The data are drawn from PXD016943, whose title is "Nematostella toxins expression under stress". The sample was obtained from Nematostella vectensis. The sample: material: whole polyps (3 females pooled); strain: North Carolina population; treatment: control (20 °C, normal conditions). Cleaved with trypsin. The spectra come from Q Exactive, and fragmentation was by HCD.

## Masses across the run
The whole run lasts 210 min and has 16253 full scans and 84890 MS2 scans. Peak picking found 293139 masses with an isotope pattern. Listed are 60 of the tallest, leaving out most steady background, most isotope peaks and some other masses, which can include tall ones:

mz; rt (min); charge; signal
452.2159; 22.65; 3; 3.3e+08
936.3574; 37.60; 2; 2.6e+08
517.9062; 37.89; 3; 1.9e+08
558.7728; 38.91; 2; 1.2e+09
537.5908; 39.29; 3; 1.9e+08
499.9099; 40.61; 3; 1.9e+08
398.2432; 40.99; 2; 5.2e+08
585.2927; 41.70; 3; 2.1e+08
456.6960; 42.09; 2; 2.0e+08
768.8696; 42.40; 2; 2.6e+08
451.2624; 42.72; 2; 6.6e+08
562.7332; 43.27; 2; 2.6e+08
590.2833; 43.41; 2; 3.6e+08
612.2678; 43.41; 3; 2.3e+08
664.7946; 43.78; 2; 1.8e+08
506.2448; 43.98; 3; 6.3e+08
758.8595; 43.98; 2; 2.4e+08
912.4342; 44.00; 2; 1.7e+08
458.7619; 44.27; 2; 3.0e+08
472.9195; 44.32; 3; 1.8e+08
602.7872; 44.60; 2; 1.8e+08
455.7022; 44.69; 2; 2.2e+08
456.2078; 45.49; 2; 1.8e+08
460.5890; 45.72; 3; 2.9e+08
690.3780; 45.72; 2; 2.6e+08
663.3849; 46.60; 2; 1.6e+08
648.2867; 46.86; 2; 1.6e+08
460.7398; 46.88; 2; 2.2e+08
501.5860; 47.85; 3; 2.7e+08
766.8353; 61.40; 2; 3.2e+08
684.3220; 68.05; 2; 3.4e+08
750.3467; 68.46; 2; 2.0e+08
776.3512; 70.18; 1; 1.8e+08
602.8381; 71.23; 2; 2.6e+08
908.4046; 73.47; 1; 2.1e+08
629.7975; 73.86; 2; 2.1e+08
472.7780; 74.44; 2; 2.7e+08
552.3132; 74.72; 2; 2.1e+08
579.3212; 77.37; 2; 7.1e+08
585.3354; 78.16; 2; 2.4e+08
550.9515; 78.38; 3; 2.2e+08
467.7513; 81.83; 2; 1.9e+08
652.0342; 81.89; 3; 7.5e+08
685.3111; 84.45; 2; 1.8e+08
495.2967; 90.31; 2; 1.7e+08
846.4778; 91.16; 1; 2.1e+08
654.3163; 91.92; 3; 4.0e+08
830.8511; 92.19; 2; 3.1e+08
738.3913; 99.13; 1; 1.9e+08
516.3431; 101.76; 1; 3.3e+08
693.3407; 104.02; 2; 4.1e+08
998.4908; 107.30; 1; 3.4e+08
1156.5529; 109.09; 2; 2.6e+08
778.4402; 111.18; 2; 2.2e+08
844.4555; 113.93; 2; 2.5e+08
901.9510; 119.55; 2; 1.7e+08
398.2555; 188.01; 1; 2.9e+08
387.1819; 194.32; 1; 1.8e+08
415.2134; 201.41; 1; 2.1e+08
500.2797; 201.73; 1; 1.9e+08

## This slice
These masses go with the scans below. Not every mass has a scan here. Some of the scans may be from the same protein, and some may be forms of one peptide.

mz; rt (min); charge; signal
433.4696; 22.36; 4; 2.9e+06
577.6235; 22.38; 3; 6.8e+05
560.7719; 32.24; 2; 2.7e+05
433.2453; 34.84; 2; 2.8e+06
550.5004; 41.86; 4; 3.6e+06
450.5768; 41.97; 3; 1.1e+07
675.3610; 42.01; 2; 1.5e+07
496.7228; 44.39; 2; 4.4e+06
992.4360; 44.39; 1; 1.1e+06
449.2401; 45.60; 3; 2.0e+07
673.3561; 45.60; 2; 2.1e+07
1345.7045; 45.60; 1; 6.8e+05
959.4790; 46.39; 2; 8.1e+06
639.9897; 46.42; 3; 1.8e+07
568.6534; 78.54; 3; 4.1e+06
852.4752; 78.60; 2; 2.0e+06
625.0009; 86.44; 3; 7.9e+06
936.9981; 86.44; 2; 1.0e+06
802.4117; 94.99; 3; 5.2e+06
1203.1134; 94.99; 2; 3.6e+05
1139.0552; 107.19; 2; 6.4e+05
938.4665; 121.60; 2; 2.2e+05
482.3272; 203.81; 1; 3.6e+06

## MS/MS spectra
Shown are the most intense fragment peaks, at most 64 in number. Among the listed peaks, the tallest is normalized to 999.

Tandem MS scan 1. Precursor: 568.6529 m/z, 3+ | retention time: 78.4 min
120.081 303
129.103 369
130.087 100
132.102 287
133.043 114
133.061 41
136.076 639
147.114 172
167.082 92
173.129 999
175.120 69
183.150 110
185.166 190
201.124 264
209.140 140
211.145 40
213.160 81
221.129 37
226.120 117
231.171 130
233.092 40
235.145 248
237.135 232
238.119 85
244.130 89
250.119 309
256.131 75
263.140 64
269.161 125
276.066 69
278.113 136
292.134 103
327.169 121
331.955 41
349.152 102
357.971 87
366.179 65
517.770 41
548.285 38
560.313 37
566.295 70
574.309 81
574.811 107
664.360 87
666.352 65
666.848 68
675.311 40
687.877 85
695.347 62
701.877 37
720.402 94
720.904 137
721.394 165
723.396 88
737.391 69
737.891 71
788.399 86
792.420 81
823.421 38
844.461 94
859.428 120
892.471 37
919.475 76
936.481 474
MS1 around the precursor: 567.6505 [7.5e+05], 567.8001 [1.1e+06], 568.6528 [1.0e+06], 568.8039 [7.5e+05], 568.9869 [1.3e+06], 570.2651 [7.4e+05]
Assigned peaks:
y1+ +L	132.102
y2+ +V	231.171
b2+ +HV	237.135
b3+ +E	366.179
b5+ +TV	566.295
b6+ +E	695.347
b9++ +KNP	517.770
b10++ +L	574.309
b12++ +PS	666.352
b13++ +A	701.877
b14++ +A	737.391
y2-H2O+	213.160
b5-H2O+	548.285
b8-H2O+	919.475
a2+	209.140
b10++ 13C	574.811
b12++ 13C	666.848
b14++ 13C	737.891
Suggested sequence: HVETVEKNPLPSAAVL
Reliability: very strong
Other candidates: none found

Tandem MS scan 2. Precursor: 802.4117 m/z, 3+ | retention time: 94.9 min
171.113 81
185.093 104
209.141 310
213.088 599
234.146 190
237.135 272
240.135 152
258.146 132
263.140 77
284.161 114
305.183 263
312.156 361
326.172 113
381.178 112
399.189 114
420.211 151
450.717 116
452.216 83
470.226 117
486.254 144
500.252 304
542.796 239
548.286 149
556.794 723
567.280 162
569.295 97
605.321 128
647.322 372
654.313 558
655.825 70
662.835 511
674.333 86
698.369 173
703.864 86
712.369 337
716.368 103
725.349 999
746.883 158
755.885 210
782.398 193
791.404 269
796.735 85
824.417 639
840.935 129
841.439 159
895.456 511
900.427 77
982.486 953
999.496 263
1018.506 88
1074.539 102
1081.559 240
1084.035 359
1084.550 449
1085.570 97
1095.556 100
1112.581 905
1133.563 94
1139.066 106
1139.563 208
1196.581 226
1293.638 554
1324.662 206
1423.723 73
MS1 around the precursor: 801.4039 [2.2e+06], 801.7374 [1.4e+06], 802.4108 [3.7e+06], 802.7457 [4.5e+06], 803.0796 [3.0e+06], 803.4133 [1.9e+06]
Assigned peaks:
y2+ +SK	234.146
y3+ +A	305.183
y4+ +D	420.211
y5+ +F	567.280
y6+ +S	654.313
y7+ +A	725.349
y8+ +V	824.417
y9+ +A	895.456
y10+ +S	982.486
y11+ +V	1081.559
y12+ +D	1196.581
y13+ +P	1293.638
y13++	647.322
y14++ +L	703.864
y20++	1074.539
y21++ +E	1139.066
b2+ +KE	258.146
b5+ +EMR	674.333
b7+ +PE	900.427
b7++	450.717
b8+ +V	999.496
b8++	500.252
b9+ +L	1112.581
b9++	556.794
b10++ +P	605.321
b11+ +D	1324.662
b11++	662.835
b12+ +V	1423.723
b12++	712.369
b13++ +S	755.885
b14++ +A	791.404
b15++ +V	840.935
b2-H2O+	240.135
b3-H2O++	185.093
b9-NH3+	1095.556
b9-NH3++	548.286
b13-H2O++	746.883
b14-H2O++	782.398
p-NH3+++	796.735
internal AV	171.113
internal PD	213.088
internal PDV	312.156
internal PEV	326.172
internal PDVS	399.189
internal PDVSA	470.226
internal PDVSAV	569.295
b15++ 13C	841.439
y21++ 13C	1139.563
Suggested sequence: KEEMRPEVLPDVSAVASFDASK
Reliability: very strong
Other candidates: none found

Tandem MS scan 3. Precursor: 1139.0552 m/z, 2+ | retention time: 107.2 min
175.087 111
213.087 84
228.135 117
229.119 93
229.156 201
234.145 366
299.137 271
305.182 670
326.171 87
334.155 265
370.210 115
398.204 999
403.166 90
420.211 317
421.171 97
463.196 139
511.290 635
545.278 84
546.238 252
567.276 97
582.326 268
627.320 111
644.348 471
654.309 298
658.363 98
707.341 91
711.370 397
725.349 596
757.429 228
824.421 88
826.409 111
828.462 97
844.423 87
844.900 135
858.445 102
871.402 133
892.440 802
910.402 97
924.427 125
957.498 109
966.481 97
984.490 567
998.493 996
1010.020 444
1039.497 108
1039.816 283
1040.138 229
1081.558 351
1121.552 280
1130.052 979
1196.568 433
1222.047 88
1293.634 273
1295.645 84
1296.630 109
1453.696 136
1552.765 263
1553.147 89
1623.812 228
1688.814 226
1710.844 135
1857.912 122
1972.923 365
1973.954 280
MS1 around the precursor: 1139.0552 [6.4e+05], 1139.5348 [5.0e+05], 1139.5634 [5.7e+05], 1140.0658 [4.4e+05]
Relative to scan 2, the neutral mass is about 128.12 Da lighter. Recurring here: scan 2's y3+, y4+, y5+, y6+, y7+, y8+, y11+ and y13+. Shifted by that mass: scan 2's b11+ to 1196.568 (b10+ here).
Assigned peaks:
y2+ +SK	234.145
y3+ +A	305.182
y4+ +D	420.211
y5+ +F	567.276
y6+ +S	654.309
y7+ +A	725.349
y8+ +V	824.421
y11+ +VSA	1081.558
y13+ +PD	1293.634
y19++	1010.020
b4+	546.238
b7+ +PEV	871.402
b8+ +L	984.490
b10+ +PD	1196.568
b11+ +V	1295.645
b13+ +SA	1453.696
b14+ +V	1552.765
b15+ +A	1623.812
b16+ +S	1710.844
b17+ +F	1857.912
b18+ +D	1972.923
y7-H2O+	707.341
b8-H2O+	966.481
p-H2O++	1130.052
internal PD	213.087
internal EV	229.119
internal PEV	326.171
internal ASFD	421.171
Suggested sequence: EEMRPEVLPDVSAVASFDASK
Reliability: strong
Other candidates: none found

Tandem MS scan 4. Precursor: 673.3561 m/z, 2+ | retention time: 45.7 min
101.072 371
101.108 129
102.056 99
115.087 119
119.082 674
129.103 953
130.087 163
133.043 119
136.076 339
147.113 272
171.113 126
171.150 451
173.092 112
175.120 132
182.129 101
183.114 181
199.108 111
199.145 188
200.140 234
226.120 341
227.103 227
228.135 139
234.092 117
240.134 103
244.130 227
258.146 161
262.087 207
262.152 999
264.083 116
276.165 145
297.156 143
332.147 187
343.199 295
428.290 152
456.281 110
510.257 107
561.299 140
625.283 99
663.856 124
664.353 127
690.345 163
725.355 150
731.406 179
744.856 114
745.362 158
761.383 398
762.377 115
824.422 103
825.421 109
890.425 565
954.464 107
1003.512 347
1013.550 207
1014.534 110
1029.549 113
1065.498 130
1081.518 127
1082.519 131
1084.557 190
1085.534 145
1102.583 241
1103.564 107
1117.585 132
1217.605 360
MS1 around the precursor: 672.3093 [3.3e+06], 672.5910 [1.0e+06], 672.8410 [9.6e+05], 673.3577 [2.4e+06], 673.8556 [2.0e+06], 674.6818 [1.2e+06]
Assigned peaks:
y1+ +R	175.120
y2+ +S	262.152
y5+ +AID	561.299
y6+ +E	690.345
y7+ +A	761.383
y8+ +E	890.425
y9+ +I	1003.512
y10+ +V	1102.583
y11+ +D	1217.605
b2+ +KD	244.130
b3+ +V	343.199
b4+ +I	456.281
b10+	1084.557
b2-H2O+	226.120
b2-NH3+	227.103
a1+	101.108
a4+	428.290
p-H2O++	664.353
imm E	102.056
Suggested sequence: KDVIEAEAIDSR
Reliability: very strong
Other candidates: none found

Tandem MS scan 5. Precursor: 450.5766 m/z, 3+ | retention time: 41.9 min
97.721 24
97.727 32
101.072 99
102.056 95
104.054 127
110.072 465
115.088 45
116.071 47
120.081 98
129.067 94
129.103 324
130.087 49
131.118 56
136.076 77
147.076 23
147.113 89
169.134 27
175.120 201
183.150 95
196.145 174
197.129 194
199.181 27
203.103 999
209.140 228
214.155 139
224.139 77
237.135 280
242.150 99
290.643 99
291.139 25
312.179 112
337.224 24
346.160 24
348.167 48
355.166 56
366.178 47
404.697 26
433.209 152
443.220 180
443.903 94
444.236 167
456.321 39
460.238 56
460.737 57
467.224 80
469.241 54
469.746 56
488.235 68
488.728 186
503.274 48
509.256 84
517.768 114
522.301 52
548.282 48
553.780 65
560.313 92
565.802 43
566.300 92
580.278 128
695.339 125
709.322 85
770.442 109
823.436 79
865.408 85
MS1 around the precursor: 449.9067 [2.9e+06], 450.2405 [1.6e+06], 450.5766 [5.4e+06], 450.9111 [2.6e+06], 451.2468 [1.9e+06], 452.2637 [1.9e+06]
Compared with scan 1, the neutral mass is about 354.23 Da lighter. Recurring here: scan 1's b2+, b3+, b5+, b6+ and b9++.
Assigned peaks:
y2+ +PS	203.103
b2+ +HV	237.135
b3+ +E	366.178
b4+ +T	467.224
b5+ +V	566.300
b6+ +E	695.339
b7+ +K	823.436
b8++ +N	469.241
b9++ +P	517.768
b5-H2O+	548.282
b8-H2O++	460.238
b9-NH3++	509.256
b10-NH3++	565.802
a2+	209.140
imm E	102.056
imm H	110.072
b8-H2O++ 13C	460.737
b8++ 13C	469.746
Suggested sequence: HVETVEKNPLPS
Reliability: very strong
Other candidates: none found

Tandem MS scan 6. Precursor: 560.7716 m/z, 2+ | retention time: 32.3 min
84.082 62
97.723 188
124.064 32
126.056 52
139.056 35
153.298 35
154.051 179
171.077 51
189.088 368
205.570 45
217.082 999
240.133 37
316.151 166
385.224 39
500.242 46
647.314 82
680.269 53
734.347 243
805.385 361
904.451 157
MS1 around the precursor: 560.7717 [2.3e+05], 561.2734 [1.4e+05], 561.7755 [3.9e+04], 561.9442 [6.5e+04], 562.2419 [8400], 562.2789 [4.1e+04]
Assigned peaks:
y3+ +HTK	385.224
y4+ +D	500.242
y5+ +F	647.314
y6+ +S	734.347
y7+ +A	805.385
y8+ +V	904.451
b2+ +SE	217.082
b3+ +V	316.151
a2+	189.088
imm K-NH3	84.082
Suggested sequence: SEVASFDHTK
Reliability: very strong
Other candidates: none found

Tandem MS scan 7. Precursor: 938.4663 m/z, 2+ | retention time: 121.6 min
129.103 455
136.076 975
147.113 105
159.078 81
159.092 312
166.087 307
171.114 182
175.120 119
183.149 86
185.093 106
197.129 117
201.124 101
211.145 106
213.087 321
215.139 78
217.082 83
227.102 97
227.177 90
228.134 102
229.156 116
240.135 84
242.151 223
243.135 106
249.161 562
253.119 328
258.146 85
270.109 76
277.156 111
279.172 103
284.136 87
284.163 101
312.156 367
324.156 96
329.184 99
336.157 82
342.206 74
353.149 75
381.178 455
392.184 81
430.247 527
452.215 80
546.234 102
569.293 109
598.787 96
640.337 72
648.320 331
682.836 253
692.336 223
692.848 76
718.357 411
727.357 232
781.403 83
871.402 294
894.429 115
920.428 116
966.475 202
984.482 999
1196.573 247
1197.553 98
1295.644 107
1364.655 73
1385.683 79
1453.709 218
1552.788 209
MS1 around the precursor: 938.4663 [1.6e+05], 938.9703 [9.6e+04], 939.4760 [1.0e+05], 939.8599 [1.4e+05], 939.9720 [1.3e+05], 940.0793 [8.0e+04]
Compared with scan 3, the neutral mass is about 401.18 Da lighter. Recurring here: that scan's b4+, b7+, b8+, b10+, b11+, b13+ and b14+.
Assigned peaks:
y1+ +F	166.087
y2+ +S	253.119
y3+ +A	324.156
b4+	546.234
b7+ +PEV	871.402
b8+ +L	984.482
b10+ +PD	1196.573
b10++	598.787
b11+ +V	1295.644
b11++	648.320
b13+ +SA	1453.709
b13++	727.357
b14+ +V	1552.788
b8-H2O+	966.475
b12-H2O+	1364.655
b12-H2O++	682.836
b13-H2O++	718.357
internal VSA-H2O	240.135
internal AVA	242.151
internal VSA	258.146
internal PDV	312.156
internal SAVA	329.184
internal EVL	342.206
internal PDVSAV	569.293
Suggested sequence: EEMRPEVLPDVSAVASF
Reliability: very strong
Other candidates: none found

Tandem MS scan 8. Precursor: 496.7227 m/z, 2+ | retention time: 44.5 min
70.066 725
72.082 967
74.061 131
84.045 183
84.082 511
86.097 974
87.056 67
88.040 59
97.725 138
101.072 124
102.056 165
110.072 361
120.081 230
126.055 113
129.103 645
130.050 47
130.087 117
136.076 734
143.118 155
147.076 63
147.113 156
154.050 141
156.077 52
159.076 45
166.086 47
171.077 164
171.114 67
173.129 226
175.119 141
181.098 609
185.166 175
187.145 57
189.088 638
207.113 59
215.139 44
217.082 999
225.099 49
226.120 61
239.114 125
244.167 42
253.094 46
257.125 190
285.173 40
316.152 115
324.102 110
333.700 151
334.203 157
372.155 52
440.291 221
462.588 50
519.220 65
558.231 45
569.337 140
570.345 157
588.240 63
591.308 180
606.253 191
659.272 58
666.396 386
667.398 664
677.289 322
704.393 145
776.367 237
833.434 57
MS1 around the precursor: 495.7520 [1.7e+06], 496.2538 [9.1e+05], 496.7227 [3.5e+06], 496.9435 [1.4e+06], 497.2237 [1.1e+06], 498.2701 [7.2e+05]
Compared with scan 6, the neutral mass is about 128.10 Da lighter. Shared peaks include that scan's b2+ and b3+. Moved by the same mass: scan 6's y3+ to 257.125 (y2+ here), y5+ to 519.220 (y4+ here), y6+ to 606.253 (y5+ here), y7+ to 677.289 (y6+ here), y8+ to 776.367 (y7+ here).
Assigned peaks:
y2+ +HT	257.125
y3+ +D	372.155
y4+ +F	519.220
y5+ +S	606.253
y6+ +A	677.289
y7+ +V	776.367
b2+ +SE	217.082
b3+ +V	316.152
y1-H2O+	102.056
y2-H2O+	239.114
y5-H2O+	588.240
y6-H2O+	659.272
a2+	189.088
imm V	72.082
imm T	74.061
imm E-H2O	84.045
imm D	88.040
imm H	110.072
imm F	120.081
Suggested sequence: SEVASFDHT
Reliability: very strong
Other candidates: none found

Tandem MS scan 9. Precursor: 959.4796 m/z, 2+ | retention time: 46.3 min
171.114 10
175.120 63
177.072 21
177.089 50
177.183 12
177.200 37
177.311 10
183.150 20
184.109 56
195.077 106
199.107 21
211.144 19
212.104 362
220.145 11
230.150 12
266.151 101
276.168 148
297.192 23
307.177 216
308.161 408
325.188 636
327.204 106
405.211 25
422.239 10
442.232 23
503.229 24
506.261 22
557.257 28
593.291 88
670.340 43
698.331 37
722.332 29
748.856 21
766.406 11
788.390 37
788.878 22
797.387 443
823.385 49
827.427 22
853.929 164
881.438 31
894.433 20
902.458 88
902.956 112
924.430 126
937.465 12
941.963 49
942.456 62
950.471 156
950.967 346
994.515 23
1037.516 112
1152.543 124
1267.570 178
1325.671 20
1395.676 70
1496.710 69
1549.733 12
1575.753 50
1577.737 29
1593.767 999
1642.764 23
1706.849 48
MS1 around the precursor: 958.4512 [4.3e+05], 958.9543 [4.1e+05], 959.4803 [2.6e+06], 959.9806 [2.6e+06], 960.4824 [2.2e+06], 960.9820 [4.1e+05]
Assigned peaks:
y1+ +R	175.120
y2+ +T	276.168
y3+ +E	405.211
y4+ +T	506.261
y5+ +S	593.291
y6+ +E	722.332
y7+ +T	823.385
y8+ +T	924.430
y9+ +I	1037.516
y10+ +D	1152.543
y11+ +D	1267.570
y12+ +K	1395.676
y12++	698.331
y13+ +T	1496.710
y13++	748.856
y14+ +P	1593.767
y14++	797.387
y15+ +L	1706.849
y15++	853.929
y16++ +P	902.458
b2+ +NP	212.104
b3+ +L	325.188
b4+ +P	422.239
b7+ +TKD	766.406
b8+ +D	881.438
b9+ +I	994.515
b12+ +TTE	1325.671
y14-H2O+	1575.753
y14-H2O++	788.390
y14-NH3++	788.878
b2-NH3+	195.077
b3-H2O+	307.177
b3-NH3+	308.161
a2+	184.109
a3+	297.192
p-H2O++	950.471
p-NH3++	950.967
internal PT-CO	171.114
internal PL-CO	183.150
internal PT	199.107
internal PL	211.144
internal TK	230.150
internal PTK	327.204
internal PTKD	442.232
internal PTKDD	557.257
internal PTKDDI	670.340
y16++ 13C	902.956
Suggested sequence: NPLPTKDDITTESTETR
Reliability: very strong
Other candidates: none found

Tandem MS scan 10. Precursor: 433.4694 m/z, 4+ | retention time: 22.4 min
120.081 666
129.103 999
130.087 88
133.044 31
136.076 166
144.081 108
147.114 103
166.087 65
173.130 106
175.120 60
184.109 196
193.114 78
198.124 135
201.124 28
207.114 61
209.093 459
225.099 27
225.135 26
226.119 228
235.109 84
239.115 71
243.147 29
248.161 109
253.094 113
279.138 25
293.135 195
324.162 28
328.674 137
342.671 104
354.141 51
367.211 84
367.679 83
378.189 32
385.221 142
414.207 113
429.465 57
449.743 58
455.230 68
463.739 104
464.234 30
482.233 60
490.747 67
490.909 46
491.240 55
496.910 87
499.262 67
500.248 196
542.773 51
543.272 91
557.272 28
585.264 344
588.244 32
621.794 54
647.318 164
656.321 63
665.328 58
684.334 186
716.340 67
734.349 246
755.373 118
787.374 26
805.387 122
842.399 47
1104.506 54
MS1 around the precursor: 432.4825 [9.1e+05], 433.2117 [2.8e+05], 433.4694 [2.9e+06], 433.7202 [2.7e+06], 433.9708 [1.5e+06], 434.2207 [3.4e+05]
Against scan 6, the neutral mass is about 610.32 Da heavier. Shared peaks include scan 6's y3+, y4+, y5+, y6+ and y7+.
Assigned peaks:
y1+ +K	147.114
y2+ +T	248.161
y3+ +H	385.221
y3++	193.114
y4+ +D	500.248
y5+ +F	647.318
y5++	324.162
y6+ +S	734.349
y6++	367.679
y7+ +A	805.387
y13+++	496.910
b2+ +NK	243.147
b4+ +PD	455.230
b7++ +RSE	414.207
b8++ +V	463.739
b9++ +A	499.262
b10++ +S	542.773
y1-H2O+	129.103
y1-NH3+	130.087
y3-H2O+	367.211
y3-H2O++	184.109
y4-H2O+	482.233
y6-H2O+	716.340
y7-H2O+	787.374
b2-H2O+	225.135
b2-NH3+	226.119
b9-NH3++	490.747
internal SF-CO	207.114
internal DH-CO	225.099
internal SF	235.109
internal HT	239.115
internal DH	253.094
internal DHT	354.141
internal PDRSE	585.264
internal PDRSEV	684.334
imm F	120.081
Suggested sequence: NKPDRSEVASFDHTK
Reliability: very strong
Other candidates: none found

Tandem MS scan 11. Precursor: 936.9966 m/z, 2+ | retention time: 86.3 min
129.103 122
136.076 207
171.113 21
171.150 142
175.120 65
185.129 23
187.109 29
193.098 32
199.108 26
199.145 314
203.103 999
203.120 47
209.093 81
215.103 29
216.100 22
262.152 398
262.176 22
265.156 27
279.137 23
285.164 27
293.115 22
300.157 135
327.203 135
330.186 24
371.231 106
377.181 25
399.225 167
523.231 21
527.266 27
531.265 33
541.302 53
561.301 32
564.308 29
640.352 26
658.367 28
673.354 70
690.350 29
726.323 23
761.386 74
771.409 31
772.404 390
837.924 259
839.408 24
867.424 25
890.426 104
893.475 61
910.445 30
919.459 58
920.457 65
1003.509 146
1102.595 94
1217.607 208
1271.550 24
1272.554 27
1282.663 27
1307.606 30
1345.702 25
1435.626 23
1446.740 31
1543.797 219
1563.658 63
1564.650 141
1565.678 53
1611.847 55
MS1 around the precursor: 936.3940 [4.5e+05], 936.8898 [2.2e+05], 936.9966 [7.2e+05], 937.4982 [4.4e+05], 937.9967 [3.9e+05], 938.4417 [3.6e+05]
Against scan 4, the neutral mass is about 527.28 Da heavier. Shared peaks include scan 4's y1+, y2+, y5+, y6+, y7+, y8+, y9+ and y11+. Moved by the same mass: that scan's b2+ to 771.409 (b7+ here), b10+ to 1611.847 (b15+ here).
Assigned peaks:
y1+ +R	175.120
y2+ +S	262.152
y3+ +D	377.181
y5+ +AI	561.301
y6+ +E	690.350
y7+ +A	761.386
y8+ +E	890.426
y9+ +I	1003.509
y11+ +DV	1217.607
y12+ +K	1345.702
y12++	673.354
y13+ +T	1446.740
y14+ +P	1543.797
y14++	772.404
y15++ +M	837.924
b2+ +VV	199.145
b3+ +M	330.186
b7+	771.409
b15+	1611.847
a2+	171.150
internal PT-CO	171.113
internal AI	185.129
internal DV-CO	187.109
internal PT	199.108
internal DV	215.103
internal AID	300.157
internal PTK	327.203
internal PTKDV	541.302
Suggested sequence: VVMPTKDVIEAEAIDSR
Reliability: very strong
Other candidates: none found

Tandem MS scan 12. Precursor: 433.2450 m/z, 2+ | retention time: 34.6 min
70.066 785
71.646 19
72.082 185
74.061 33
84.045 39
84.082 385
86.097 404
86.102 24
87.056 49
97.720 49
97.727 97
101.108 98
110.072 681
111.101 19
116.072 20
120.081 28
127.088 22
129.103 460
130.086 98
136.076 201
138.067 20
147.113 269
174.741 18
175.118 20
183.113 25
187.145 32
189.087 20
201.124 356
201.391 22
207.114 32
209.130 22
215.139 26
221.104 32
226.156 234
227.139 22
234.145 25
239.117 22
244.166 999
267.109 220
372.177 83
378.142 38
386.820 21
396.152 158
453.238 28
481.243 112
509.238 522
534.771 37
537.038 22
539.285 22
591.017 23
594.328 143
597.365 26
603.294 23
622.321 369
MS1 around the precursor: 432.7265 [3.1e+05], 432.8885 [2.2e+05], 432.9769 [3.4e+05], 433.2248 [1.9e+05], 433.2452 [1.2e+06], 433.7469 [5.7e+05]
Assigned peaks:
y1+ +K	147.113
y2+ +P	244.166
b2+ +HE	267.109
b3+ +E	396.152
b4+ +L	509.238
b5+ +I	622.321
y1-H2O+	129.103
y1-NH3+	130.086
y2-H2O+	226.156
y2-NH3+	227.139
b3-H2O+	378.142
a2+	239.117
a4+	481.243
a5+	594.328
internal EEL	372.177
imm P	70.066
imm E-H2O	84.045
imm K-NH3	84.082
imm L/I	86.097
imm K	101.108
imm H	110.072
Suggested sequence: HEELIPK
Reliability: strong
Other candidates: none found

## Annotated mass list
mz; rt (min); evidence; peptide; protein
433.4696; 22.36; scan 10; NKPDRSEVASFDHTK; Thypedin (A7RHW3)
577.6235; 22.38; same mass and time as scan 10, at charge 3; NKPDRSEVASFDHTK; Thypedin (A7RHW3)
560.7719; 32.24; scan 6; SEVASFDHTK; Thypedin (A7RHW3)
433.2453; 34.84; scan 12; HEELIPK; Thypedin (A7RHW3)
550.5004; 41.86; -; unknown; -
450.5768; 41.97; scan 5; HVETVEKNPLPS; Thypedin (A7RHW3)
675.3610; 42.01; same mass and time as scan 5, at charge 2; HVETVEKNPLPS; Thypedin (A7RHW3)
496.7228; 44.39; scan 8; SEVASFDHT; Thypedin (A7RHW3)
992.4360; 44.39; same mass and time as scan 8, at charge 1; SEVASFDHT; Thypedin (A7RHW3)
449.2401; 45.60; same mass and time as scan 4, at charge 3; KDVIEAEAIDSR; Thypedin (A7RHW3)
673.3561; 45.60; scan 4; KDVIEAEAIDSR; Thypedin (A7RHW3)
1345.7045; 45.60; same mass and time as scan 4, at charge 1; KDVIEAEAIDSR; Thypedin (A7RHW3)
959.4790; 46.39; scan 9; NPLPTKDDITTESTETR; Thypedin (A7RHW3)
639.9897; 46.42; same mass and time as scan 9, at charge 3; NPLPTKDDITTESTETR; Thypedin (A7RHW3)
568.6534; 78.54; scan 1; HVETVEKNPLPSAAVL; Thypedin (A7RHW3)
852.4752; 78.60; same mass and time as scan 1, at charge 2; HVETVEKNPLPSAAVL; Thypedin (A7RHW3)
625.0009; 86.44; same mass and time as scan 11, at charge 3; VVMPTKDVIEAEAIDSR; Thypedin (A7RHW3)
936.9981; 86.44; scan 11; VVMPTKDVIEAEAIDSR; Thypedin (A7RHW3)
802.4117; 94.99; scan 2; KEEMRPEVLPDVSAVASFDASK; Thypedin (A7RHW3)
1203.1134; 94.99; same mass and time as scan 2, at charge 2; KEEMRPEVLPDVSAVASFDASK; Thypedin (A7RHW3)
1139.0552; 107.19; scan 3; EEMRPEVLPDVSAVASFDASK; Thypedin (A7RHW3)
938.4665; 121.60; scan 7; EEMRPEVLPDVSAVASF; Thypedin (A7RHW3)
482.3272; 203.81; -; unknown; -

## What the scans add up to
- Scans 1, 2, 3, 4, 5, 6, 7, 8, 9, 10, 11 and 12: 12 peptides of Thypedin (NEMVEDRAFT_v1g238389, A7RHW3). These scans cover residues 146-162, 191-212, 251-288 and 298-314 of its 348 residues.